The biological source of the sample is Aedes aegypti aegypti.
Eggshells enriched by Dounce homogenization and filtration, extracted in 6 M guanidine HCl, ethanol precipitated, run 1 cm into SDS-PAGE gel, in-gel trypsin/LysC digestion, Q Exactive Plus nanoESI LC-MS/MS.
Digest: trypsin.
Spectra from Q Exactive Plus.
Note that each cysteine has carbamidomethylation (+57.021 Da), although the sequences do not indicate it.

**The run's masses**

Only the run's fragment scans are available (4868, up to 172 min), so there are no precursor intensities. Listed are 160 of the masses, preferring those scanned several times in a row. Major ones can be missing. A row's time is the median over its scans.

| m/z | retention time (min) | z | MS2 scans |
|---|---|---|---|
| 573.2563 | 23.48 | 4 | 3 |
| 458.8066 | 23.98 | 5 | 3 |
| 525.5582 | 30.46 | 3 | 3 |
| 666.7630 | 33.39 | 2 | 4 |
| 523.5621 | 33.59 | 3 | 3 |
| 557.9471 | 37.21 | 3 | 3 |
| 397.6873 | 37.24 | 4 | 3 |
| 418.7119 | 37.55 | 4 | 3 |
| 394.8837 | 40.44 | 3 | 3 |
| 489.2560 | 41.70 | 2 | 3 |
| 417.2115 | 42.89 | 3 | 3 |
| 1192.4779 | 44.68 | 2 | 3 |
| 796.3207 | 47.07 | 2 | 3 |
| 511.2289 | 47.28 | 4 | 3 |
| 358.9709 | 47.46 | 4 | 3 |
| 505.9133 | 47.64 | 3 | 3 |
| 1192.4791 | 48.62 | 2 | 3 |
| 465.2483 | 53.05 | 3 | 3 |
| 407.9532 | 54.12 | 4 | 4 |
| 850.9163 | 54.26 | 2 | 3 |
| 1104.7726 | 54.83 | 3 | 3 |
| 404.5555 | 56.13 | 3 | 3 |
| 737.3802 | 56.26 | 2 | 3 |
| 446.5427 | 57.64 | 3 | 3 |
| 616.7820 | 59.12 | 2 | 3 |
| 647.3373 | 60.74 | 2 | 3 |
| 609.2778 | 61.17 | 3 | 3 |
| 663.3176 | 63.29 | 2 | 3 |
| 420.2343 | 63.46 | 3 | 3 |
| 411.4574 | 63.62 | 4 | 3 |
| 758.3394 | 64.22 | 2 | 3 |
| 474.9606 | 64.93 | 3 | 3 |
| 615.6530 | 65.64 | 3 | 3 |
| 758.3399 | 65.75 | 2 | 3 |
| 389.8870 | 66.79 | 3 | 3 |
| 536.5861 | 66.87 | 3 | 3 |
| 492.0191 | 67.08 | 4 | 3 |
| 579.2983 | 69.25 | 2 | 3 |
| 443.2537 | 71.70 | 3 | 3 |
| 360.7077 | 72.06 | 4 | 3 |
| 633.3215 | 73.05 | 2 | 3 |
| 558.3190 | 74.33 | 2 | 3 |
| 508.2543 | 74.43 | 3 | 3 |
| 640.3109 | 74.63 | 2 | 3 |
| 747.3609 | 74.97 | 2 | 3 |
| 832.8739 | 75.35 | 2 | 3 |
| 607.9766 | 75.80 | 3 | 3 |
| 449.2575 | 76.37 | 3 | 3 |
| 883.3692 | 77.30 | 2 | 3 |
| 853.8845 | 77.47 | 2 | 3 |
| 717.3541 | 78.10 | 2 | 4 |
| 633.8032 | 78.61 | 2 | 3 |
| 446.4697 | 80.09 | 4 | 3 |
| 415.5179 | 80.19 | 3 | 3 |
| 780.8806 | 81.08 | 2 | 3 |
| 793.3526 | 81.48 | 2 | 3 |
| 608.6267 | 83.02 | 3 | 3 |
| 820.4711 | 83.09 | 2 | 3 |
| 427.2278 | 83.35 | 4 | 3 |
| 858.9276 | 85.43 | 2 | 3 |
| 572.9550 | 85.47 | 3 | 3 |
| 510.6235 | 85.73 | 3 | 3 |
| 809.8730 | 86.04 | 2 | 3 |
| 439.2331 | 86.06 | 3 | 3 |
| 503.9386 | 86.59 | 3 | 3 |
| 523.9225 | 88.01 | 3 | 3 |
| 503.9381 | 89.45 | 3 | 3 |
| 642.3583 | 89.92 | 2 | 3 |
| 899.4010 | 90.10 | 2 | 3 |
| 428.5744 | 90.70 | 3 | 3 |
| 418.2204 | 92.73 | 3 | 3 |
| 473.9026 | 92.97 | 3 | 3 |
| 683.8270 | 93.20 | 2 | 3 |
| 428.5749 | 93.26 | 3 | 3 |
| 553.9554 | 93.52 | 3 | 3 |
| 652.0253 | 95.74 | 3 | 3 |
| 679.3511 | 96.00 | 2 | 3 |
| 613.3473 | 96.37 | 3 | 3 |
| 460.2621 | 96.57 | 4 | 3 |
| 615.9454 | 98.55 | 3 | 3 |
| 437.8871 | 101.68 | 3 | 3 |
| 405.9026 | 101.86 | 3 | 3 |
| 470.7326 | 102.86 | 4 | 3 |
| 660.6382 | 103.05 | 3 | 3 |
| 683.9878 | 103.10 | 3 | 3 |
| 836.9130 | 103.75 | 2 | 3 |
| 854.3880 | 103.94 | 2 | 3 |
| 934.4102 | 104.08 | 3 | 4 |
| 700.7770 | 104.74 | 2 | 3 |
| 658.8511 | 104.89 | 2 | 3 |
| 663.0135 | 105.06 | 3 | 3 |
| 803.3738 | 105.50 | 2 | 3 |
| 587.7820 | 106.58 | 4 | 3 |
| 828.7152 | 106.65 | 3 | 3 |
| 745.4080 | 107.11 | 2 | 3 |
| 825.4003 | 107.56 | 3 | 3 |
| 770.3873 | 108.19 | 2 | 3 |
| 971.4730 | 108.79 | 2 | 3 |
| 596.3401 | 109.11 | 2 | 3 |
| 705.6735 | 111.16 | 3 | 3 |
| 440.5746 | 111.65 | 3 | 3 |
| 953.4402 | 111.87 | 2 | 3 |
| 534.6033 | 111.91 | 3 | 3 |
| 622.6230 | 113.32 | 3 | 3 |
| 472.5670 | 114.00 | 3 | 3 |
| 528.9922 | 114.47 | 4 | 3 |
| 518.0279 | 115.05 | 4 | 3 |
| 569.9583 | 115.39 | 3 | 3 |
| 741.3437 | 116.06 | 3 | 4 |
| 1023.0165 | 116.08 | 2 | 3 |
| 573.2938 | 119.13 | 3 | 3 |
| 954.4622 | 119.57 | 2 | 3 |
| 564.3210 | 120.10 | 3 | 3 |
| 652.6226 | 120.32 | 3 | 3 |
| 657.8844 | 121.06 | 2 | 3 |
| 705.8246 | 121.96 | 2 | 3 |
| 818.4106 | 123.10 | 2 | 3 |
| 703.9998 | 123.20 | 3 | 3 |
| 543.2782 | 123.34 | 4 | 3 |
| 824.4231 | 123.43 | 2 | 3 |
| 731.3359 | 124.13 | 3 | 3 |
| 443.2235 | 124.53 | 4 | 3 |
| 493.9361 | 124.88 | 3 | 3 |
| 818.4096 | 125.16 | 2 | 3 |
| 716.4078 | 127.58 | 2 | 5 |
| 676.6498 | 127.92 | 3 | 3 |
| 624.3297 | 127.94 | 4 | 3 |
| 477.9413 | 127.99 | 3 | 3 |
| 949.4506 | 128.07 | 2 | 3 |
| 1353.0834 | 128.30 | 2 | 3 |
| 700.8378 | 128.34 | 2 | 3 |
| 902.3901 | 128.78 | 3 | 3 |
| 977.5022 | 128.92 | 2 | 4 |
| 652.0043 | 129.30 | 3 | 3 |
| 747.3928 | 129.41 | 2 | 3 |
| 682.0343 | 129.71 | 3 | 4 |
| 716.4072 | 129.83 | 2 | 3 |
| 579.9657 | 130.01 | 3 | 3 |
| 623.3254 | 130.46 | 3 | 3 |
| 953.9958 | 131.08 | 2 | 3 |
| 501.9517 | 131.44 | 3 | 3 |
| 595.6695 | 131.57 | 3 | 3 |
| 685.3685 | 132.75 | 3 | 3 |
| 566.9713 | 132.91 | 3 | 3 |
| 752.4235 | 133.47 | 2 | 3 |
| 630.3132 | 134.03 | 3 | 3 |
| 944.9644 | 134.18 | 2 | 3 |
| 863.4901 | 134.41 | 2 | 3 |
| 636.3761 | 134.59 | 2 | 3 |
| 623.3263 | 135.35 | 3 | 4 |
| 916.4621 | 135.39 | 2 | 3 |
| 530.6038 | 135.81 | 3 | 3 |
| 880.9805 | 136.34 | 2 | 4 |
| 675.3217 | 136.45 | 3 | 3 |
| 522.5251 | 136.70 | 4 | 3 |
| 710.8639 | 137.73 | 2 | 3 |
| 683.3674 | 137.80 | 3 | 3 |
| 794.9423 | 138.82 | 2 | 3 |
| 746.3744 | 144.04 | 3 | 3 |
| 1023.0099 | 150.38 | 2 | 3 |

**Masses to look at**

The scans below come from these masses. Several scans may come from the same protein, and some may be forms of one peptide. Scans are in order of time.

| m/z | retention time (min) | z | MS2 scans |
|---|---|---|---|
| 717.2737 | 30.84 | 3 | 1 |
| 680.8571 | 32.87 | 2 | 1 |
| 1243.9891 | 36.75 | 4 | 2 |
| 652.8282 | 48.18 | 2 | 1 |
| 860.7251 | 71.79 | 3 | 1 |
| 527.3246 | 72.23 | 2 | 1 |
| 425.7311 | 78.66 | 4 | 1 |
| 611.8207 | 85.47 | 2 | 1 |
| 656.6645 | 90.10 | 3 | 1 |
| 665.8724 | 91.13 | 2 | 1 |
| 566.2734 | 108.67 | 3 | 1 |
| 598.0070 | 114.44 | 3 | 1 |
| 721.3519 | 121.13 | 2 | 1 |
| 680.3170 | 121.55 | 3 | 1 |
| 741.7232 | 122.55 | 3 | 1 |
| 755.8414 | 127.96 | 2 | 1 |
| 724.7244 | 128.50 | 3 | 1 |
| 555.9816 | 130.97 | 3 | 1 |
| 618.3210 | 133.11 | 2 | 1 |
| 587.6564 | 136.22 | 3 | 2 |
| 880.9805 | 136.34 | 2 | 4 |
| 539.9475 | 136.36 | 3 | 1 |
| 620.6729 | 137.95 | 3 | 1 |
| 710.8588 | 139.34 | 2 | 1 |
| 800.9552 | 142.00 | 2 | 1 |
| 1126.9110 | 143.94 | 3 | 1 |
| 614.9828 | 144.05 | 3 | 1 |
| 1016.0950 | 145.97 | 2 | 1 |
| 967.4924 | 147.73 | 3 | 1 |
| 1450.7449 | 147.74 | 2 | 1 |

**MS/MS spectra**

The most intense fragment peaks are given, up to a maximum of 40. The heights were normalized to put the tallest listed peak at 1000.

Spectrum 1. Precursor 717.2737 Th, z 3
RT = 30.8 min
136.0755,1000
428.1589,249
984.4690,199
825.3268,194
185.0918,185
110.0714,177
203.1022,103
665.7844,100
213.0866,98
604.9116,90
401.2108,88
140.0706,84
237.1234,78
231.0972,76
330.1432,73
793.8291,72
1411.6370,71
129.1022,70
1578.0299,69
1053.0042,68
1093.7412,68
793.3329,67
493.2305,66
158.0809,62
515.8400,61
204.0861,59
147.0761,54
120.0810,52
Candidate peptides: unidentified

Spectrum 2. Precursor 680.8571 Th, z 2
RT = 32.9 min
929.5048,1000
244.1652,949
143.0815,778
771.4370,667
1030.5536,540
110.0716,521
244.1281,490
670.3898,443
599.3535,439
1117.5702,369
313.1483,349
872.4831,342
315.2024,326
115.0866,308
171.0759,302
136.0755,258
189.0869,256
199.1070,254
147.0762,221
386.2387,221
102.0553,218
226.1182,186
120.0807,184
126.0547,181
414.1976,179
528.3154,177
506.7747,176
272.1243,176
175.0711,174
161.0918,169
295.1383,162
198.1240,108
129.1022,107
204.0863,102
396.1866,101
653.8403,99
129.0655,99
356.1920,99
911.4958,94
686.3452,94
Candidate peptides:
- AATSTGTTAAAAAAPK, probability 99%
Assignments: 115.0866 a2, 129.1022 y1-H2O, 143.0815 b2, 161.0918 int TS-CO, 171.0759 int TS-H2O, 189.0869 int TS, 226.1182 b3-H2O, 244.1281 b3, 244.1652 y2, 313.1483 b4-H2O, 315.2024 y3, 386.2387 y4, 414.1976 b5-H2O, 506.7747 y12-H2O²⁺, 528.3154 y6, 599.3535 y7, 670.3898 y8, 771.4370 y9, 872.4831 y10, 911.4958 y11-H2O, 929.5048 y11, 1030.5536 y12

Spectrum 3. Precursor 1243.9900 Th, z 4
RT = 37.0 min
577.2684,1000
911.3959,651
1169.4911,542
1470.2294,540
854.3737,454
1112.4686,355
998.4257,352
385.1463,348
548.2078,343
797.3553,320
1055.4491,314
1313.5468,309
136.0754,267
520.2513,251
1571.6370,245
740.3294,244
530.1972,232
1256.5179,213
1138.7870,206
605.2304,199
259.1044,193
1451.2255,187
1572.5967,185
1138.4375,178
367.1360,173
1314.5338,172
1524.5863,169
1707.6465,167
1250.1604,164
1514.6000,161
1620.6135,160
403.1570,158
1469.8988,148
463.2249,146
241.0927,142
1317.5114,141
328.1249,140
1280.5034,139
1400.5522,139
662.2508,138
Candidate peptides: not identified

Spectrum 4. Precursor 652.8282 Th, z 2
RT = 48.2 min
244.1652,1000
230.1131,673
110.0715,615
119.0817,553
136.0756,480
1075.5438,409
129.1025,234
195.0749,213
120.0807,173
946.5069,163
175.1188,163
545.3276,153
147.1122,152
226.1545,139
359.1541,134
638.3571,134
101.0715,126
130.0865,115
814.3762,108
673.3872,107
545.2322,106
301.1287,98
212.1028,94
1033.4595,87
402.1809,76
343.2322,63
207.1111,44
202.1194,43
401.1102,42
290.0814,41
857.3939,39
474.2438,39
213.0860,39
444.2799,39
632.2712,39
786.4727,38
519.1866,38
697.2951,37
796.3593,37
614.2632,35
Candidate peptides:
- TQECLQTTVPK, probability 99%
Assignments: 101.0715 imm(Q), 129.1025 y1-H2O, 130.0865 y1-NH3, 147.1122 y1, 202.1194 a2, 212.1028 b2-H2O, 213.0860 b2-NH3, 226.1545 y2-H2O, 230.1131 b2, 244.1652 y2, 290.0814 int EC, 343.2322 y3, 359.1541 b3, 402.1809 int CLQ, 444.2799 y4, 519.1866 b4, 545.3276 y5, 614.2632 b5-H2O, 632.2712 b5, 673.3872 y6, 786.4727 y7, 946.5069 y8, 1075.5438 y9

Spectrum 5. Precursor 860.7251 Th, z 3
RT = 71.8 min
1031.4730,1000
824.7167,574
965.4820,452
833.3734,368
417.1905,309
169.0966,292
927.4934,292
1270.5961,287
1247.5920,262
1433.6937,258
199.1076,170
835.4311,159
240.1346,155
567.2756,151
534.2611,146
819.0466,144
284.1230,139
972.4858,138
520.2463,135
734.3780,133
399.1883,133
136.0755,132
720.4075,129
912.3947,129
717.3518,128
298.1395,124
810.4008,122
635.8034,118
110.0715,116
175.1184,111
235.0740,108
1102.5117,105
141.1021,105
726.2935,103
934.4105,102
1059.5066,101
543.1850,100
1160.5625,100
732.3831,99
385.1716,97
Candidate peptides:
- EETPADTPAPAETPAAPTPSDSGSQR, probability 90%
Assignments: 175.1184 y1, 240.1346 int APA, 284.1230 int PAD, 298.1395 int PAE, 385.1716 int TPAD, 399.1883 int ETPA, 417.1905 y8²⁺, 534.2611 y5, 567.2756 int PAPAET, 635.8034 y13²⁺, 726.2935 b7-H2O, 833.3734 y8, 912.3947 b9, 1031.4730 y10, 1102.5117 y11, 1270.5961 y13
Further peaks fit a co-eluting peptide: M[Oxidation]SGECAPNVSVSVSTSHTTISGGGSR (3+), giving 235.0740 b2, 520.2463 y6, 734.3780 y8, 972.4858 y10, 1160.5625 y12, 1247.5920 y13, 1433.6937 y15

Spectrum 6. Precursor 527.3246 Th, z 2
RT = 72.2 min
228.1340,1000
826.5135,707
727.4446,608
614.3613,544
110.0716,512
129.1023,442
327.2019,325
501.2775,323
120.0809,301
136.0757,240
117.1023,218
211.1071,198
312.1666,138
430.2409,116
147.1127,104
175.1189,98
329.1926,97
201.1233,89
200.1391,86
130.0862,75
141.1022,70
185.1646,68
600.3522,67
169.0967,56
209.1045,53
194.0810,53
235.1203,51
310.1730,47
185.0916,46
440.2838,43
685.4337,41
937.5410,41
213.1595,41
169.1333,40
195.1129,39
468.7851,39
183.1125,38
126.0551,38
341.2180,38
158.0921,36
Candidate peptides:
- VQVIIATPGR, probability 99%
Assignments: 158.0921 y1-NH3, 175.1189 y1, 185.1646 int VI-CO, 200.1391 a2, 211.1071 b2-NH3, 213.1595 int VI, 228.1340 b2, 310.1730 b3-NH3, 312.1666 y3-NH3, 327.2019 b3, 329.1926 y3, 341.2180 int QVI, 430.2409 y4, 440.2838 b4, 468.7851 y9-H2O²⁺, 501.2775 y5, 614.3613 y6, 727.4446 y7, 826.5135 y8, 937.5410 y9-NH3

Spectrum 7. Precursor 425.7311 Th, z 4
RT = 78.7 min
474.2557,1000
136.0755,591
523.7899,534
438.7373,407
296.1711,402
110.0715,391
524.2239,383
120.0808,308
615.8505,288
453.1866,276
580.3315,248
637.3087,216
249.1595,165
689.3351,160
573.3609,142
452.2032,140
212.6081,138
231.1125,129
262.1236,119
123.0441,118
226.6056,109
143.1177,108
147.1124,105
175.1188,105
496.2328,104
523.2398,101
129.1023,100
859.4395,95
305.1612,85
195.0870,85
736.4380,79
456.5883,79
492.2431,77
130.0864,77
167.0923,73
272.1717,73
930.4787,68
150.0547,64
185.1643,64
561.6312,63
Candidate peptides:
- QFGHALVAGIDRYPR, probability 99%
Assignments: 110.0715 imm(H), 120.0808 imm(F), 136.0755 imm(Y), 167.0923 int GH-CO, 175.1188 y1, 195.0870 int GH, 226.6056 b4-H2O²⁺, 262.1236 b5-H2O²⁺, 272.1717 y2, 296.1711 y4²⁺, 305.1612 a3, 438.7373 y7²⁺, 452.2032 b4-H2O, 453.1866 b4-NH3, 456.5883 y12³⁺, 474.2557 y8²⁺, 523.2398 b5-H2O, 523.7899 y9²⁺, 524.2239 b5-NH3, 580.3315 y10²⁺, 615.8505 y11²⁺, 637.3087 b6-NH3, 689.3351 y5-NH3, 859.4395 y7-NH3, 930.4787 y8-NH3

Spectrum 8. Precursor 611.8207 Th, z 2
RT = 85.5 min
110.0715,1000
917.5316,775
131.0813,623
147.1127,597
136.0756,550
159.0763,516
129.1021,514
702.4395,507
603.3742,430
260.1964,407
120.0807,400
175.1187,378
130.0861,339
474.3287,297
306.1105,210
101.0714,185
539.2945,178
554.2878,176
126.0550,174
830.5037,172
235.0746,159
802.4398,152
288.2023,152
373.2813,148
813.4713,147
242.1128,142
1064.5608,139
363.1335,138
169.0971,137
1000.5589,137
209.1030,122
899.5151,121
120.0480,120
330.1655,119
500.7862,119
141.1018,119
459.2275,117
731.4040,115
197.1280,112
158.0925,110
Candidate peptides:
- SAM[Oxidation]SQVETLLK, probability 99%
Assignments: 101.0714 imm(Q), 129.1021 y1-H2O, 130.0861 y1-NH3, 131.0813 a2, 147.1127 y1, 159.0763 b2, 235.0746 int M[Oxidation]S, 242.1128 b3-CH4SO, 260.1964 y2, 306.1105 b3, 330.1655 int VET, 363.1335 int M[Oxidation]SQ, 373.2813 y3, 474.3287 y4, 603.3742 y5, 702.4395 y6, 813.4713 y7-NH3, 830.5037 y7, 899.5151 y8-H2O, 917.5316 y8, 1064.5608 y9

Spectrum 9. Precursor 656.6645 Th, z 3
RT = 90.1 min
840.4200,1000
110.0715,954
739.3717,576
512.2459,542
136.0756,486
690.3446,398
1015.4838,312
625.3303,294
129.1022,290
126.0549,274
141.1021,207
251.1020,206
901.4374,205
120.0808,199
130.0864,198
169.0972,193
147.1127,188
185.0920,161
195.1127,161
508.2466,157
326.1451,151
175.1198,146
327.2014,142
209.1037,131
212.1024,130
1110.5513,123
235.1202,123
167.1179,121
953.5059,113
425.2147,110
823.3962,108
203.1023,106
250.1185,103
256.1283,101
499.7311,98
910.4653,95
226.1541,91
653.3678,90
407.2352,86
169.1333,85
Candidate peptides:
- KPFSTEPNNLTNLSSYR, probability 99%
Assignments: 120.0808 imm(F), 136.0756 imm(Y), 175.1198 y1, 212.1024 int PN, 226.1541 b2, 251.1020 int SY, 326.1451 int PNN, 425.2147 y3, 499.7311 b9-NH3²⁺, 508.2466 b9²⁺, 512.2459 y4, 625.3303 y5, 690.3446 b6, 739.3717 y6, 823.3962 y7-NH3, 840.4200 y7, 901.4374 b8, 953.5059 y8, 1015.4838 b9, 1110.5513 b10-H2O

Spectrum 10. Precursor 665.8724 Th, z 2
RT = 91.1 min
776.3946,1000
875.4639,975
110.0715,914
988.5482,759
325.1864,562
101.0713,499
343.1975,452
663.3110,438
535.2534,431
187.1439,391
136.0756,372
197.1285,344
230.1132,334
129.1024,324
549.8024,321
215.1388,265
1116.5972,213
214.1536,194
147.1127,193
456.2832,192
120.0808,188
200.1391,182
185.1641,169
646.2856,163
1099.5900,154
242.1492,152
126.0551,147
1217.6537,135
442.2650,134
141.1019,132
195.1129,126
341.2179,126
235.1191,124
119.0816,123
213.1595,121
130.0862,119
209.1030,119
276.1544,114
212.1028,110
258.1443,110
Candidate peptides:
- ITQLVLQCVEK, probability 99%
Assignments: 101.0713 imm(Q), 129.1024 y1-H2O, 130.0862 y1-NH3, 147.1127 y1, 185.1641 int LV-CO, 187.1439 a2, 197.1285 b2-H2O, 212.1028 int TQ-H2O, 213.1595 int LV, 214.1536 int QL-CO, 215.1388 b2, 230.1132 int TQ, 242.1492 int QL, 258.1443 y2-H2O, 276.1544 y2, 325.1864 b3-H2O, 341.2179 int QLV, 343.1975 b3, 442.2650 int TQLV, 456.2832 b4, 535.2534 y4, 549.8024 y9-H2O²⁺, 646.2856 y5-NH3, 663.3110 y5, 776.3946 y6, 875.4639 y7, 988.5482 y8, 1116.5972 y9, 1217.6537 y10

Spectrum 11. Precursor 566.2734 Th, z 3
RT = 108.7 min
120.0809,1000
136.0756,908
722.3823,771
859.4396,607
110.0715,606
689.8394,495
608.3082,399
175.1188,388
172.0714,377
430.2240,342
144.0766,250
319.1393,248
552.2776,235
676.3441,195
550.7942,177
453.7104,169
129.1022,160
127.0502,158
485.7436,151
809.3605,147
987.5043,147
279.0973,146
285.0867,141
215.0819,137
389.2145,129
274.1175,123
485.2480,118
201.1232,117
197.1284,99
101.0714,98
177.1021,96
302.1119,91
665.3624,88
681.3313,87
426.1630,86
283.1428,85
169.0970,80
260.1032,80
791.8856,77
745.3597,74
Candidate peptides:
- NGFYDLQHGLYVDR, probability 99%
Assignments: 101.0714 imm(Q), 110.0715 imm(H), 120.0809 imm(F), 136.0756 imm(Y), 144.0766 a2, 172.0714 b2, 175.1188 y1, 279.0973 int YD, 302.1119 b3-NH3, 319.1393 b3, 389.2145 y3, 426.1630 int FYD, 430.2240 y7²⁺, 485.2480 y8-H2O²⁺, 485.7436 y8-NH3²⁺, 550.7942 y9²⁺, 552.2776 y4, 608.3082 y10²⁺, 665.3624 y5, 681.3313 y11-NH3²⁺, 689.8394 y11²⁺, 722.3823 y6, 791.8856 y13²⁺, 859.4396 y7, 987.5043 y8

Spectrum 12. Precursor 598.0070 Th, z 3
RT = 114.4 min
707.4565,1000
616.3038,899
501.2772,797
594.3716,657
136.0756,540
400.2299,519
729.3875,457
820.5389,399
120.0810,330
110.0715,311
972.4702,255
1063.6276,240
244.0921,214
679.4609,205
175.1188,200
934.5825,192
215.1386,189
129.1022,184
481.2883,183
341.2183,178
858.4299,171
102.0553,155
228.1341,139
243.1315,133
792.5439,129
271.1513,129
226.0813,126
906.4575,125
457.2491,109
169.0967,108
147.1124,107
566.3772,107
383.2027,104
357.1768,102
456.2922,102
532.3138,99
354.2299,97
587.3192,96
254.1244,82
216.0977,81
Candidate peptides:
- NRPILLLNELDTPAGR, probability 99%
Assignments: 102.0553 imm(E), 169.0967 int PA, 175.1188 y1, 215.1386 int EL-CO, 216.0977 int NE-CO, 226.0813 int NE-H2O, 228.1341 int LN, 243.1315 int EL, 244.0921 int NE, 254.1244 b2-NH3, 271.1513 b2, 341.2183 int LLN, 354.2299 b6²⁺, 357.1768 int LNE, 383.2027 y4-NH3, 400.2299 y4, 481.2883 b4, 501.2772 y5, 532.3138 b9²⁺, 566.3772 a5, 594.3716 b5, 616.3038 y6, 679.4609 a6, 707.4565 b6, 729.3875 y7, 792.5439 a7, 820.5389 b7, 858.4299 y8, 934.5825 b8, 972.4702 y9, 1063.6276 b9

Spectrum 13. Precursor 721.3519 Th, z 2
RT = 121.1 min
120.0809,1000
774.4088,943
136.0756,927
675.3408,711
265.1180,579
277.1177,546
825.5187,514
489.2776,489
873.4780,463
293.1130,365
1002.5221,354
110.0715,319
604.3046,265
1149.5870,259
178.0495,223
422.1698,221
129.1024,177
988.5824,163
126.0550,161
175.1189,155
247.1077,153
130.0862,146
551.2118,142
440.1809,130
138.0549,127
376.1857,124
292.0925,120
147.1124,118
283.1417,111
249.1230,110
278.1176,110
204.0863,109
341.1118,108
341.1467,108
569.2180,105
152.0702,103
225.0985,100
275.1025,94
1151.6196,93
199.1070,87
Candidate peptides:
- EYFEVVADSLNR, probability 99%
Assignments: 120.0809 imm(F), 136.0756 imm(Y), 175.1189 y1, 249.1230 int FE-CO, 265.1180 a2, 275.1025 b2-H2O, 277.1177 int FE, 293.1130 b2, 376.1857 int FEV, 422.1698 b3-H2O, 440.1809 b3, 489.2776 y4, 551.2118 b4-H2O, 569.2180 b4, 604.3046 y5, 675.3408 y6, 774.4088 y7, 873.4780 y8, 1002.5221 y9, 1149.5870 y10

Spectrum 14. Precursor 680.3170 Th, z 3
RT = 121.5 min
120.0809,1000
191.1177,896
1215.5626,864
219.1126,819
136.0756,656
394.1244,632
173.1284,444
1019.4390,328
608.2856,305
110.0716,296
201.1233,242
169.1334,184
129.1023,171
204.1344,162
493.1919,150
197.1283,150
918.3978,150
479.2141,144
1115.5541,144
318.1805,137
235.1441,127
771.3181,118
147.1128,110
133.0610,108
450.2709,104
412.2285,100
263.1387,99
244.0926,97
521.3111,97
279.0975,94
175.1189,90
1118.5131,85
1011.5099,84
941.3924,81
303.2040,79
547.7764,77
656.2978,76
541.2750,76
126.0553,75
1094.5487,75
Candidate peptides:
- AFVYDDIPVTFDDEHQK, probability 99%
Assignments: 110.0716 imm(H), 120.0809 imm(F), 129.1023 y1-H2O, 136.0756 imm(Y), 147.1128 y1, 169.1334 int PV-CO, 173.1284 int VT-CO, 191.1177 a2, 197.1283 int PV, 201.1233 int VT, 219.1126 b2, 235.1441 int VY-CO, 263.1387 int VY, 279.0975 int YD, 318.1805 b3, 394.1244 int YDD, 412.2285 y3, 493.1919 int VYDD, 541.2750 y4, 608.2856 y10²⁺, 656.2978 y5, 771.3181 y6, 918.3978 y7, 1019.4390 y8, 1118.5131 y9, 1215.5626 y10

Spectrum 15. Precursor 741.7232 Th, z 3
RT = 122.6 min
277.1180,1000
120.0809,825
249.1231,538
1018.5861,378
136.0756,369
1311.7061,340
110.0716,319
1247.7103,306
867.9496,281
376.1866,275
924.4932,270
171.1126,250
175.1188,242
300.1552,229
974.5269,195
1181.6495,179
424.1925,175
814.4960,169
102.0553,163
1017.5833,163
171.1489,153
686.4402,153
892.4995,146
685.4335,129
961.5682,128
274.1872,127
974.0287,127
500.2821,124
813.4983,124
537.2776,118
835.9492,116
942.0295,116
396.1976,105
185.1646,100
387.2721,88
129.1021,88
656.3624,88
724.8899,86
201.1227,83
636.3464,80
Candidate peptides:
- FEVLGSAAHPLVQM[Oxidation]LNPVER, probability 90%
Assignments: 102.0553 imm(E), 110.0716 imm(H), 120.0809 imm(F), 175.1188 y1, 249.1231 a2, 277.1180 b2, 376.1866 b3, 500.2821 y4, 656.3624 y11²⁺, 724.8899 y12²⁺, 835.9492 y16-CH4SO²⁺, 867.9496 y16²⁺, 892.4995 y17-CH4SO²⁺, 924.4932 y17²⁺, 942.0295 y18-CH4SO²⁺, 974.0287 y18²⁺, 974.5269 y18²⁺ isotope, 1247.7103 y11-CH4SO, 1311.7061 y11
Further peaks fit a co-eluting peptide: LGEYGFQNALIVR (2+), giving 171.1126 b2, 274.1872 y2, 300.1552 b3, 387.2721 y3, 685.4335 y6, 813.4983 y7, 1017.5833 y9

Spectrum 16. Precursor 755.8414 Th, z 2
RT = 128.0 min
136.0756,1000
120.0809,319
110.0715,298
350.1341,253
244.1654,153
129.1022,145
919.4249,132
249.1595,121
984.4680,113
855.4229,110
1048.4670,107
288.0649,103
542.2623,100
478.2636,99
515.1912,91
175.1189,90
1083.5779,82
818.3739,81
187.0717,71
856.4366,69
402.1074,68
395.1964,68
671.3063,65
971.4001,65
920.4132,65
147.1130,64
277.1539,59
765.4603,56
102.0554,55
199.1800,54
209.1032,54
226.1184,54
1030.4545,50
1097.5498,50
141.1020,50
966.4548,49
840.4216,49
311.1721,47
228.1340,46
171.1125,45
Candidate peptides:
- ADYLETFEFM[Oxidation]TK, probability 99%
Assignments: 102.0554 imm(E), 120.0809 imm(F), 129.1022 y1-H2O, 136.0756 imm(Y), 147.1130 y1, 187.0717 b2, 249.1595 int YL-CO, 277.1539 int YL, 350.1341 b3, 395.1964 y3, 478.2636 y4-CH4SO, 542.2623 y4, 671.3063 y5, 818.3739 y6, 855.4229 y7-CH4SO, 919.4249 y7, 984.4680 y8-CH4SO, 1030.4545 y8-H2O, 1048.4670 y8, 1097.5498 y9-CH4SO

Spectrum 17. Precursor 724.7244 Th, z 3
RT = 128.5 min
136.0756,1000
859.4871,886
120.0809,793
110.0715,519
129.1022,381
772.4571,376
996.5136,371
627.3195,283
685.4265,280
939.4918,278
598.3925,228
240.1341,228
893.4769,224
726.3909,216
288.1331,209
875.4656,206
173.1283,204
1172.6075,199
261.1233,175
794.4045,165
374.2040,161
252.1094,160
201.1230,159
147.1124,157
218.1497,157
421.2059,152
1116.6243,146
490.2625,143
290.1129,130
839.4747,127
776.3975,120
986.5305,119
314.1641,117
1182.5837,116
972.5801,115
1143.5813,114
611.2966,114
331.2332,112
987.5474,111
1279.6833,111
Candidate peptides:
- EKYPYLVYGSISSSGPLLAK, probability 99%
Assignments: 129.1022 y1-H2O, 136.0756 imm(Y), 147.1124 y1, 201.1230 y2-NH3, 218.1497 y2, 240.1341 b2-H2O, 261.1233 int YP, 331.2332 y3, 374.2040 int PYL, 421.2059 b3, 598.3925 y6, 685.4265 y7, 772.4571 y8, 776.3975 b6-H2O, 794.4045 b6, 859.4871 y9, 875.4656 b7-H2O, 893.4769 b7, 972.5801 y10, 1116.6243 y12, 1182.5837 b10-H2O, 1279.6833 y13

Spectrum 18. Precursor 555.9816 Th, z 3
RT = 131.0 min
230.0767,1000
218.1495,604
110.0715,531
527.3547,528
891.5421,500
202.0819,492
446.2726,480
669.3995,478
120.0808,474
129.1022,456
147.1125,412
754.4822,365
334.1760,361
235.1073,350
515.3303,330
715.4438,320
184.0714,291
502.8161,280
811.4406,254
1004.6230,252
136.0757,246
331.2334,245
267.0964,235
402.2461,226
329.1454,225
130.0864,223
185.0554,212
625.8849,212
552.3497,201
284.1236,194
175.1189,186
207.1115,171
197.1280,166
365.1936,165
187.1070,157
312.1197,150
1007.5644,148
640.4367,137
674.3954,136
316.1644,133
Candidate peptides:
- NDVSFVIHNLPVIAK, probability 99%
Assignments: 110.0715 imm(H), 120.0808 imm(F), 129.1022 y1-H2O, 130.0864 y1-NH3, 147.1125 y1, 187.1070 int VS, 197.1280 int PV, 202.0819 a2, 207.1115 int SF-CO, 218.1495 y2, 230.0767 b2, 235.1073 int SF, 312.1197 b3-NH3, 316.1644 int VSF-H2O, 329.1454 b3, 331.2334 y3, 334.1760 int VSF, 365.1936 int IHN, 446.2726 y8²⁺, 502.8161 y9²⁺, 527.3547 y5, 552.3497 y10²⁺, 625.8849 y11²⁺, 640.4367 y6, 669.3995 y12²⁺, 754.4822 y7, 891.5421 y8, 1004.6230 y9

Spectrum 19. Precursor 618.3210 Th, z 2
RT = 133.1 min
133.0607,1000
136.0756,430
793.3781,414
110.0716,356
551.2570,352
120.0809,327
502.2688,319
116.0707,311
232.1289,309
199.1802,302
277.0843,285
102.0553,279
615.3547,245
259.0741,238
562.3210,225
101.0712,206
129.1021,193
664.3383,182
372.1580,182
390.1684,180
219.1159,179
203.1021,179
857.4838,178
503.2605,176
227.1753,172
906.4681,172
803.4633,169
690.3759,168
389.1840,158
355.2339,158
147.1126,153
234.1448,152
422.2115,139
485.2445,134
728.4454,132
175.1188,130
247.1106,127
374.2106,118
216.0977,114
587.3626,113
Candidate peptides:
- ILQM[Oxidation]LLEM[Oxidation]VN, probability 99%
Assignments: 101.0712 imm(Q), 102.0553 imm(E), 133.0607 y1, 199.1802 a2, 227.1753 b2, 232.1289 y2, 355.2339 b3, 372.1580 int LEM[Oxidation]-H2O, 374.2106 int M[Oxidation]LL, 389.1840 int LQM[Oxidation], 390.1684 int LEM[Oxidation], 485.2445 b4-NH3, 502.2688 b4, 587.3626 a5, 615.3547 b5, 857.4838 b7

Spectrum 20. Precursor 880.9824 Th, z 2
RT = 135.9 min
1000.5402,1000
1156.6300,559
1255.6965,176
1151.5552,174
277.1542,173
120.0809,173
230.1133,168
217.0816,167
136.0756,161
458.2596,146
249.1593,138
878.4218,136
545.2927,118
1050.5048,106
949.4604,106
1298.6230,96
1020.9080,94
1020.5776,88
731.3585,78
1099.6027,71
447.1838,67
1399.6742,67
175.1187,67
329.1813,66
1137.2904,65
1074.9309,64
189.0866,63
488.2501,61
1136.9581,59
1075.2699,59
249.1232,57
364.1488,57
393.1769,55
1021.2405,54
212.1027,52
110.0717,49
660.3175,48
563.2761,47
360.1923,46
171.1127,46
Candidate peptides:
- LYTQVGVPNLLSEATR, probability 90%
Assignments: 136.0756 imm(Y), 175.1187 y1, 212.1027 int PN, 230.1133 int TQ, 249.1593 a2, 277.1542 b2, 329.1813 int TQV, 360.1923 b3-H2O, 393.1769 int YTQ, 488.2501 b4-H2O, 563.2761 y5, 1000.5402 y9, 1099.6027 y10, 1156.6300 y11, 1255.6965 y12
Further peaks fit a co-eluting peptide: SEFTFTTAFADSPVDK (2+), giving 217.0816 b2, 364.1488 b3, 458.2596 y4, 545.2927 y5, 660.3175 y6, 731.3585 y7, 878.4218 y8, 949.4604 y9, 1050.5048 y10, 1151.5552 y11, 1298.6230 y12, 1399.6742 y13

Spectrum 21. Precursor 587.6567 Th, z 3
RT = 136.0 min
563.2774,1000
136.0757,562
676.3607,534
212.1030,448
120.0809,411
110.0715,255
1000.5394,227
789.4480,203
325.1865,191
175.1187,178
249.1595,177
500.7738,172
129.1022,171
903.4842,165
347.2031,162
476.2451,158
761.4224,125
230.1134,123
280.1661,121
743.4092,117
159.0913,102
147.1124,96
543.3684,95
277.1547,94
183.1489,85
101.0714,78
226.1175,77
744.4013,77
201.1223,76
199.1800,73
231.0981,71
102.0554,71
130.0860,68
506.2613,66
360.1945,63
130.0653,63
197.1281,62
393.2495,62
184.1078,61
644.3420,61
The same neutral mass as scan 20, in a different charge state and at about the same time. The peaks in common include scan 20's b2, y1, y5 and y9.
Candidate peptides:
- LYTQVGVPNLLSEATR, probability 99%
Assignments: 101.0714 imm(Q), 102.0554 imm(E), 136.0757 imm(Y), 175.1187 y1, 184.1078 int PN-CO, 197.1281 int VP, 201.1223 int LS, 212.1030 int PN, 230.1134 y4-NH3²⁺, 249.1595 a2, 277.1547 b2, 325.1865 int PNL, 347.2031 y3, 360.1945 b3-H2O, 476.2451 y4, 500.7738 y9²⁺, 506.2613 b4, 563.2774 y5, 644.3420 b6-H2O, 676.3607 y6, 743.4092 b7-H2O, 761.4224 b7, 789.4480 y7, 903.4842 y8, 1000.5394 y9

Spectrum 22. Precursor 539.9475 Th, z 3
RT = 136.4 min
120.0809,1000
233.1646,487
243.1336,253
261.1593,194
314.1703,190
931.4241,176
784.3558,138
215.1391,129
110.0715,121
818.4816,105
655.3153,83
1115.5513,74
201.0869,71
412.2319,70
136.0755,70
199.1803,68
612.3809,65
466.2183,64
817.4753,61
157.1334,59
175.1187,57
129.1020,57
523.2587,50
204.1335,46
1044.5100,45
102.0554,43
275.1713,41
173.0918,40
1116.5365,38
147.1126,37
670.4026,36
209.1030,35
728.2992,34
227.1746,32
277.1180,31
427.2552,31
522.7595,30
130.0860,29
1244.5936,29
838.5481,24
Candidate peptides:
- FLIEALFEDQHAGK, probability 99%
Assignments: 102.0554 imm(E), 110.0715 imm(H), 120.0809 imm(F), 129.1020 y1-H2O, 130.0860 y1-NH3, 147.1126 y1, 173.0918 int EA-CO, 199.1803 int LI-CO, 201.0869 int EA, 204.1335 y2, 209.1030 int HA, 215.1391 int IE-CO, 227.1746 int LI, 233.1646 a2, 243.1336 int IE, 261.1593 b2, 275.1713 y3, 277.1180 int FE, 314.1703 int IEA, 412.2319 y4, 427.2552 int LIEA, 466.2183 y8²⁺, 522.7595 y9²⁺, 523.2587 y5-NH3, 655.3153 y6, 784.3558 y7, 931.4241 y8, 1044.5100 y9, 1115.5513 y10, 1244.5936 y11

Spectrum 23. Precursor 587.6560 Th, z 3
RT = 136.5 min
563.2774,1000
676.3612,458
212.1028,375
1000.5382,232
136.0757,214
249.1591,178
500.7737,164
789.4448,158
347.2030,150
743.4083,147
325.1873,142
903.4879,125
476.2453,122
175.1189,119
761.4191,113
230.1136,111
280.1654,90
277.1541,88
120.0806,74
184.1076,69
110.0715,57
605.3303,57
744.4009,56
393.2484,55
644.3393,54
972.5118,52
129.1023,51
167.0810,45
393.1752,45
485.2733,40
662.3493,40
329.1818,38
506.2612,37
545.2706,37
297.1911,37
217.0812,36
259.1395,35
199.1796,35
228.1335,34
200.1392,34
Same precursor as scan 21. Recurring here: scan 21's y3, y4, y5, y6, y7, y8, y9 and y9²⁺.
Candidate peptides:
- LYTQVGVPNLLSEATR, probability 99%
Assignments: 136.0757 imm(Y), 175.1189 y1, 184.1076 int PN-CO, 200.1392 int QV-CO, 212.1028 int PN, 217.0812 int SE, 228.1335 int QV, 230.1136 y4-NH3²⁺, 249.1591 a2, 277.1541 b2, 325.1873 int PNL, 329.1818 int TQV, 347.2030 y3, 393.1752 int YTQ, 476.2453 y4, 500.7737 y9²⁺, 506.2612 b4, 545.2706 y5-H2O, 563.2774 y5, 605.3303 b5, 644.3393 b6-H2O, 662.3493 b6, 676.3612 y6, 743.4083 b7-H2O, 761.4191 b7, 789.4448 y7, 903.4879 y8, 972.5118 b9, 1000.5382 y9

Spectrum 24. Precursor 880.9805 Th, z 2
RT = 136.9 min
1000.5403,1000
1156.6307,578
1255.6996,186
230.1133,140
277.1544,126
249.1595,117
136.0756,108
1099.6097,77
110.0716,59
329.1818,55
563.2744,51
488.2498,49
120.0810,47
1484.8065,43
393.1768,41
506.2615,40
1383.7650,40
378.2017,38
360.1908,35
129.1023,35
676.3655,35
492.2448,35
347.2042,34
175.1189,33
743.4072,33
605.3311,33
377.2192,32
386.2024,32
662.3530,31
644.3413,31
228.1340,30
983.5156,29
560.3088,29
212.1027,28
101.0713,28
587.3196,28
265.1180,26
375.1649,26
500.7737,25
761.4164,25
The same neutral mass as scan 23, in a different charge state and at about the same time. Shared peaks include that scan's b6, b7, y1, y3, y5, y6, y9 and y9²⁺.
Candidate peptides:
- LYTQVGVPNLLSEATR, probability 99%
Assignments: 101.0713 imm(Q), 136.0756 imm(Y), 175.1189 y1, 212.1027 int PN, 228.1340 int QV, 230.1133 int TQ, 249.1595 a2, 265.1180 int YT, 277.1544 b2, 329.1818 int TQV, 347.2042 y3, 360.1908 b3-H2O, 375.1649 int YTQ-H2O, 378.2017 b3, 386.2024 int TQVG, 393.1768 int YTQ, 488.2498 b4-H2O, 492.2448 int YTQV, 500.7737 y9²⁺, 506.2615 b4, 563.2744 y5, 587.3196 b5-H2O, 605.3311 b5, 644.3413 b6-H2O, 662.3530 b6, 676.3655 y6, 743.4072 b7-H2O, 761.4164 b7, 983.5156 y9-NH3, 1000.5403 y9, 1099.6097 y10, 1156.6307 y11, 1255.6996 y12, 1383.7650 y13, 1484.8065 y14

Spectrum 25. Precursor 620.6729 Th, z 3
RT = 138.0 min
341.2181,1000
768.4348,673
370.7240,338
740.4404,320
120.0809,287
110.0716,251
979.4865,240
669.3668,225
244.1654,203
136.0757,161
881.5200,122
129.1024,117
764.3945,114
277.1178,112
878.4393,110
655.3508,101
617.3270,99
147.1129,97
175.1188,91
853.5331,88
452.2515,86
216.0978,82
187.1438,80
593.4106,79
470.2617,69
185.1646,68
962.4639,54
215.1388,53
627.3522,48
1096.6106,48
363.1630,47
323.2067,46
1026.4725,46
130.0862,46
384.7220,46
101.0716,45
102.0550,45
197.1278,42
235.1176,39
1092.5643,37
Candidate peptides:
- IGIRDNVITNFFEPPK, probability 99%
Assignments: 102.0550 imm(E), 120.0809 imm(F), 129.1024 y1-H2O, 130.0862 y1-NH3, 147.1129 y1, 187.1438 int IT-CO, 197.1278 int IT-H2O, 215.1388 int IT, 216.0978 int TN, 244.1654 y2, 277.1178 int FE, 323.2067 y3-H2O, 341.2181 y3, 363.1630 int TNF, 384.7220 b7²⁺, 452.2515 y4-H2O, 470.2617 y4, 617.3270 y5, 669.3668 b6, 740.4404 a7, 764.3945 y6, 768.4348 b7, 878.4393 y7, 881.5200 b8, 962.4639 y8-NH3, 979.4865 y8, 1092.5643 y9, 1096.6106 b10

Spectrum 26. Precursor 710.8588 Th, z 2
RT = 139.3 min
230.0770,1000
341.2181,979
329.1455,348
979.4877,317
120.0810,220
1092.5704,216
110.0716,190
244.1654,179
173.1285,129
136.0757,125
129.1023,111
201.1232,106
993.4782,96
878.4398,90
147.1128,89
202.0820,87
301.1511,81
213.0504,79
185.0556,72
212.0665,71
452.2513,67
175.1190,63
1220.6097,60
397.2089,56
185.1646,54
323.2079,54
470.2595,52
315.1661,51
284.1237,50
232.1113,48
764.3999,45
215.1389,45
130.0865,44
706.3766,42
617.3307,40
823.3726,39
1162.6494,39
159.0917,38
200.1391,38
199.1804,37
Relative to scan 25, the neutral mass is about 439.29 Da lighter. Recurring here: that scan's y2, y3, y4, y5, y6, y7, y8 and y9. Shifted by that mass: that scan's b6 to 230.0770 (b2 here), b7 to 329.1455 (b3 here).
Candidate peptides:
- DNVITNFFEPPK, probability 99%
Assignments: 120.0810 imm(F), 129.1023 y1-H2O, 130.0865 y1-NH3, 147.1128 y1, 202.0820 a2, 212.0665 b2-H2O, 213.0504 b2-NH3, 215.1389 int IT, 230.0770 b2, 244.1654 y2, 301.1511 a3, 323.2079 y3-H2O, 329.1455 b3, 341.2181 y3, 452.2513 y4-H2O, 470.2595 y4, 617.3307 y5, 764.3999 y6, 878.4398 y7, 979.4877 y8, 1092.5704 y9

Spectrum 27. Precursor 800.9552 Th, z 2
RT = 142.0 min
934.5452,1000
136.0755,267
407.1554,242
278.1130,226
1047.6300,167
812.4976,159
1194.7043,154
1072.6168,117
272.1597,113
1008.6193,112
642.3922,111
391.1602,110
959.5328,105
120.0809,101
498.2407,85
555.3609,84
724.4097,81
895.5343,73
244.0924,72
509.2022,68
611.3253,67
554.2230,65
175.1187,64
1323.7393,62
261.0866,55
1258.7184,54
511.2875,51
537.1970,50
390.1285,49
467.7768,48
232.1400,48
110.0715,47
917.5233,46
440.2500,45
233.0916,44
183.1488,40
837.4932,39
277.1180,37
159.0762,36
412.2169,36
Candidate peptides:
- SALASVIM[Oxidation]GLSPILGR, probability 99%
Assignments: 159.0762 b2, 175.1187 y1, 232.1400 y2, 272.1597 b3, 412.2169 b5-H2O, 511.2875 b6-H2O, 555.3609 y5, 812.4976 y8, 895.5343 y9-CH4SO, 1008.6193 y10-CH4SO, 1072.6168 y10, 1258.7184 y12

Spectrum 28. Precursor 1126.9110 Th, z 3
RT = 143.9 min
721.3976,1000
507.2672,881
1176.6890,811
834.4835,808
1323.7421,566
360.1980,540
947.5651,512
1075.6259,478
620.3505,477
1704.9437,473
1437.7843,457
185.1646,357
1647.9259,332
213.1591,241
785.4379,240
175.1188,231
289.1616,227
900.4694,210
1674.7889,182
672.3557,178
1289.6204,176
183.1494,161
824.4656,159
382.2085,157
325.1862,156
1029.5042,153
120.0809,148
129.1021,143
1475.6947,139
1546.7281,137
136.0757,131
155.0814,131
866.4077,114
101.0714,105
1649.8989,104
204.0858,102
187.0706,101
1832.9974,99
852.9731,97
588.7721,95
Candidate peptides:
- LVSDKELDEM[Oxidation]LGEAQGPLNFTQLLTLFANR, probability 99%
Assignments: 101.0714 imm(Q), 120.0809 imm(F), 155.0814 int GP, 175.1188 y1, 185.1646 a2, 187.0706 int GE, 213.1591 b2, 289.1616 y2, 325.1862 int PLN, 360.1980 y3, 382.2085 int GPLN, 507.2672 y4, 588.7721 b10²⁺, 620.3505 y5, 672.3557 b6, 721.3976 y6, 785.4379 b7, 824.4656 y14²⁺, 834.4835 y7, 852.9731 y15²⁺, 866.4077 b16²⁺, 900.4694 b8, 947.5651 y8, 1029.5042 b9, 1075.6259 y9, 1289.6204 b11, 1323.7421 y11, 1437.7843 y12, 1475.6947 b13, 1546.7281 b14, 1647.9259 y14, 1674.7889 b15, 1704.9437 y15, 1832.9974 y16

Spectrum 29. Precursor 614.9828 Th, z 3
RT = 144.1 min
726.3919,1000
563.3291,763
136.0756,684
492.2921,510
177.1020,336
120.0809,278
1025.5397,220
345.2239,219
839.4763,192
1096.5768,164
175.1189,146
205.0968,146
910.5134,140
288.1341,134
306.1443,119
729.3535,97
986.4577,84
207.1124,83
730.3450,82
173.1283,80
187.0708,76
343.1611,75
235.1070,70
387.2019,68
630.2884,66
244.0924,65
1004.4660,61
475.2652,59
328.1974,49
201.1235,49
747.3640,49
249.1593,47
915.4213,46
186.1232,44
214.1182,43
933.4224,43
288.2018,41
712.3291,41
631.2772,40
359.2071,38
Candidate peptides:
- GFTVENVADALYAFGIR, probability 99%
Assignments: 120.0809 imm(F), 136.0756 imm(Y), 173.1283 int TV-CO, 175.1189 y1, 177.1020 a2, 186.1232 int NV-CO, 187.0708 int AD, 201.1235 int TV, 205.0968 b2, 207.1124 int YA-CO, 214.1182 int NV, 235.1070 int YA, 244.0924 int EN, 288.1341 b3-H2O, 288.2018 y2, 306.1443 b3, 328.1974 y3-NH3, 343.1611 int VEN, 345.2239 y3, 387.2019 b4-H2O, 475.2652 y4-NH3, 492.2921 y4, 563.3291 y5, 630.2884 b6-H2O, 631.2772 b6-NH3, 726.3919 y6, 729.3535 b7-H2O, 730.3450 b7-NH3, 747.3640 b7, 839.4763 y7, 910.5134 y8, 915.4213 b9-H2O, 933.4224 b9, 986.4577 b10-H2O, 1004.4660 b10, 1025.5397 y9, 1096.5768 y10

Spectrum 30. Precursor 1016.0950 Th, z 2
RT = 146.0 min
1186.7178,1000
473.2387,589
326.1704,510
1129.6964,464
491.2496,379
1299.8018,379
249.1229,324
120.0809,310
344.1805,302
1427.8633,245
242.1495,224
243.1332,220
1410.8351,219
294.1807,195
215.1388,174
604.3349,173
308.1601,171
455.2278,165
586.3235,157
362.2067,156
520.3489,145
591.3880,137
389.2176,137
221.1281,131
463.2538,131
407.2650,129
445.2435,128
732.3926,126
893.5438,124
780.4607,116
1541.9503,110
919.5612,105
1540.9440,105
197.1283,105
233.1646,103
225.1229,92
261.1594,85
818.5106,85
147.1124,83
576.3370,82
Candidate peptides:
- EITFIQLGPLTNLALLFK, probability 99%
Assignments: 120.0809 imm(F), 147.1124 y1, 215.1388 a2, 221.1281 int TF-CO, 225.1229 b2-H2O, 233.1646 int FI-CO, 242.1495 int IQ, 243.1332 b2, 249.1229 int TF, 261.1594 int FI, 294.1807 y2, 326.1704 b3-H2O, 344.1805 b3, 362.2067 int ITF, 389.2176 int FIQ, 407.2650 y3, 463.2538 a4, 473.2387 b4-H2O, 491.2496 b4, 520.3489 y4, 576.3370 a5, 586.3235 b5-H2O, 591.3880 y5, 604.3349 b5, 732.3926 b6, 818.5106 y7, 919.5612 y8, 1129.6964 y10, 1186.7178 y11, 1299.8018 y12, 1410.8351 y13-NH3, 1427.8633 y13, 1540.9440 y14, 1541.9503 y14 isotope

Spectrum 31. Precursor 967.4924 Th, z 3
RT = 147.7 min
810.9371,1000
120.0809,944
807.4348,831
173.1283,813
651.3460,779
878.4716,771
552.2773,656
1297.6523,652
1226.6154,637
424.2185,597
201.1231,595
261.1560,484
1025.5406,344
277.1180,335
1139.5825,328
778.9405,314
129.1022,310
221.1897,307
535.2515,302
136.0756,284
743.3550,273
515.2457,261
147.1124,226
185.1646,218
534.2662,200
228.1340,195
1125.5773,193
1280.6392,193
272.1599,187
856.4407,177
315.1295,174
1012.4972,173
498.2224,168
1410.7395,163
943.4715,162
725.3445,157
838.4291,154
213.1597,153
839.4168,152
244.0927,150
Candidate peptides:
- SIANELDLSSLFEAIASNFAGVVQYNK, probability 99%
Assignments: 120.0809 imm(F), 129.1022 y1-H2O, 136.0756 imm(Y), 147.1124 y1, 173.1283 a2, 201.1231 b2, 228.1340 int VQ, 244.0927 int NE, 261.1560 y2, 272.1599 b3, 277.1180 int FE, 315.1295 int ANE, 424.2185 y3, 498.2224 b5-NH3, 515.2457 b5, 534.2662 y4-H2O, 535.2515 y4-NH3, 552.2773 y4, 651.3460 y5, 725.3445 b7-H2O, 743.3550 b7, 807.4348 y7, 838.4291 b8-H2O, 839.4168 b8-NH3, 856.4407 b8, 878.4716 y8, 943.4715 b9, 1012.4972 b10-H2O, 1025.5406 y9, 1125.5773 b11-H2O, 1139.5825 y10, 1226.6154 y11, 1297.6523 y12, 1410.7395 y13

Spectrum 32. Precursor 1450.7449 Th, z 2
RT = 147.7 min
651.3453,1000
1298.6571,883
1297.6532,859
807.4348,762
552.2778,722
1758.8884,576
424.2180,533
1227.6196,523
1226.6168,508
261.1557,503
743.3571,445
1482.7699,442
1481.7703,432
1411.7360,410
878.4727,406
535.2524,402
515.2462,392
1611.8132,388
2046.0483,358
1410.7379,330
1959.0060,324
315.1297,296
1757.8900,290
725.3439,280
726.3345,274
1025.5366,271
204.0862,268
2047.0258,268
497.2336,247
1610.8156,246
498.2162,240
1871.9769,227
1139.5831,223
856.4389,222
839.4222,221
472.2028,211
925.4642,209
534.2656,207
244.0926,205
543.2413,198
The same neutral mass as scan 31, at another charge and at about the same time. The peaks in common include scan 31's y5, y7, y8, y9, y10, y11, y12 and y13.
Candidate peptides:
- SIANELDLSSLFEAIASNFAGVVQYNK, probability 90%
Assignments: 244.0926 int NE, 261.1557 y2, 315.1297 int ANE, 424.2180 y3, 472.2028 int NELD, 497.2336 b5-H2O, 498.2162 b5-NH3, 515.2462 b5, 534.2656 y4-H2O, 535.2524 y4-NH3, 552.2778 y4, 651.3453 y5, 725.3439 b7-H2O, 726.3345 b7-NH3, 743.3571 b7, 807.4348 y7, 839.4222 b8-NH3, 856.4389 b8, 878.4727 y8, 925.4642 b9-H2O, 1025.5366 y9, 1139.5831 y10, 1226.6168 y11, 1227.6196 y11 isotope, 1297.6532 y12, 1298.6571 y12 isotope, 1410.7379 y13, 1411.7360 y13 isotope, 1481.7703 y14, 1482.7699 y14 isotope, 1610.8156 y15, 1611.8132 y15 isotope, 1757.8900 y16, 1758.8884 y16 isotope

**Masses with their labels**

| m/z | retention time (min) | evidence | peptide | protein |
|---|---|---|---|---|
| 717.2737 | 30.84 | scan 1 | not assigned | - |
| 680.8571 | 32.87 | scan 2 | AATSTGTTAAAAAAPK | Large ribosomal subunit protein eL28 (Q1HRJ1) |
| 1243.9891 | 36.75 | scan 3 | not assigned | - |
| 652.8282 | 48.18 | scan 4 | TQECLQTTVPK | AAEL000344-PA (A0A1S4EVK5) |
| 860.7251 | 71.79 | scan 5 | EETPADTPAPAETPAAPTPSDSGSQR | AAEL002572-PA (A0A1S4F2D1) |
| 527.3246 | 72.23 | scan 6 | VQVIIATPGR | RNA helicase (A0A1S4FJS2) |
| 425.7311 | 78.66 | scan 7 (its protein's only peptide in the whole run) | QFGHALVAGIDRYPR | 60S ribosomal protein L27 (A0A903UPI9) (rests on one peptide) |
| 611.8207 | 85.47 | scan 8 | SAM[Oxidation]SQVETLLK | Uncharacterized protein (A0A6I8TIH8) |
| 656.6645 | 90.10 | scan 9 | KPFSTEPNNLTNLSSYR | Large ribosomal subunit protein eL28 (Q1HRJ1) |
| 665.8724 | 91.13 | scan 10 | ITQLVLQCVEK | AAEL000344-PA (A0A1S4EVK5) |
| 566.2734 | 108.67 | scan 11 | NGFYDLQHGLYVDR | AAEL000344-PA (A0A1S4EVK5) |
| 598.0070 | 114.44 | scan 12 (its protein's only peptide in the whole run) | NRPILLLNELDTPAGR | AAEL010205-PB (A0A1S4FPK2) (rests on one peptide) |
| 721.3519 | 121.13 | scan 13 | EYFEVVADSLNR | Uncharacterized protein (A0A6I8TIH8) |
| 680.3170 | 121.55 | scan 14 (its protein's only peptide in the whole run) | AFVYDDIPVTFDDEHQK | AAEL005170-PA (Q17AX5) (rests on one peptide) |
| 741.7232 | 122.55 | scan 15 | FEVLGSAAHPLVQM[Oxidation]LNPVER | AAEL014719-PA (Q16FL1) |
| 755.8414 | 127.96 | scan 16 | ADYLETFEFM[Oxidation]TK | Isocitrate dehydrogenase [NADP] (Q17NB5) |
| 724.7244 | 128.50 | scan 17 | EKYPYLVYGSISSSGPLLAK | Uncharacterized protein (A0A6I8TIH8) |
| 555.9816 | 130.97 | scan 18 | NDVSFVIHNLPVIAK | AAEL008849-PA (A0A1S4FKY8) |
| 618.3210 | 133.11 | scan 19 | ILQM[Oxidation]LLEM[Oxidation]VN | AAEL014719-PA (Q16FL1) |
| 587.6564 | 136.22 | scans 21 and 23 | LYTQVGVPNLLSEATR | AAEL000344-PA (A0A1S4EVK5) |
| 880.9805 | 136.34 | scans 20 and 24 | LYTQVGVPNLLSEATR | AAEL000344-PA (A0A1S4EVK5) |
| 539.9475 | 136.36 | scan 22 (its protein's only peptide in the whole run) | FLIEALFEDQHAGK | AAEL014821-PA (A0A1S4G3B5) (rests on one peptide) |
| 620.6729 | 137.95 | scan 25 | IGIRDNVITNFFEPPK | AAEL000344-PA (A0A1S4EVK5) |
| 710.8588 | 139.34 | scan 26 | DNVITNFFEPPK | AAEL000344-PA (A0A1S4EVK5) |
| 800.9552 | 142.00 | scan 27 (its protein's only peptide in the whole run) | SALASVIM[Oxidation]GLSPILGR | Protein phosphatase PP2A regulatory subunit A (Q173Y9) (rests on one peptide) |
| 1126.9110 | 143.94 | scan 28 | LVSDKELDEM[Oxidation]LGEAQGPLNFTQLLTLFANR | AAEL002572-PA (A0A1S4F2D1) |
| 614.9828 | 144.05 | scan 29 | GFTVENVADALYAFGIR | AAEL000344-PA (A0A1S4EVK5) |
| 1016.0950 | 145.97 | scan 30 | EITFIQLGPLTNLALLFK | AAEL014719-PA (Q16FL1) |
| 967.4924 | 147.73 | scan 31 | SIANELDLSSLFEAIASNFAGVVQYNK | Uncharacterized protein (A0A6I8TIH8) |
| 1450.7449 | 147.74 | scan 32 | SIANELDLSSLFEAIASNFAGVVQYNK | Uncharacterized protein (A0A6I8TIH8) |

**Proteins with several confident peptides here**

- Scans 2 and 9: 2 peptides of Large ribosomal subunit protein eL28 (110675493, Q1HRJ1). These scans cover residues 28-44 and 134-149 of its 152 residues.
- Scans 4, 10, 11, 20, 21, 23, 24, 25, 26 and 29: 7 peptides of AAEL000344-PA (AaeL_AAEL000344, A0A1S4EVK5). These scans cover residues 81-96, 105-115, 183-229 and 246-256 of its 312 residues.
- Scans 5 and 28: 2 peptides of AAEL002572-PA (AaeL_AAEL002572, A0A1S4F2D1). These scans cover residues 16-41 and 101-130 of its 210 residues.
- Scans 8, 13, 17, 31 and 32: 4 peptides of Uncharacterized protein (5571390, A0A6I8TIH8). These scans cover residues 189-208, 213-224, 235-245 and 266-292 of its 503 residues.
- Scans 15, 19 and 30: 3 peptides of AAEL014719-PA (AaeL_AAEL014719, Q16FL1). These scans cover residues 169-186, 258-277 and 347-356 of its 356 residues.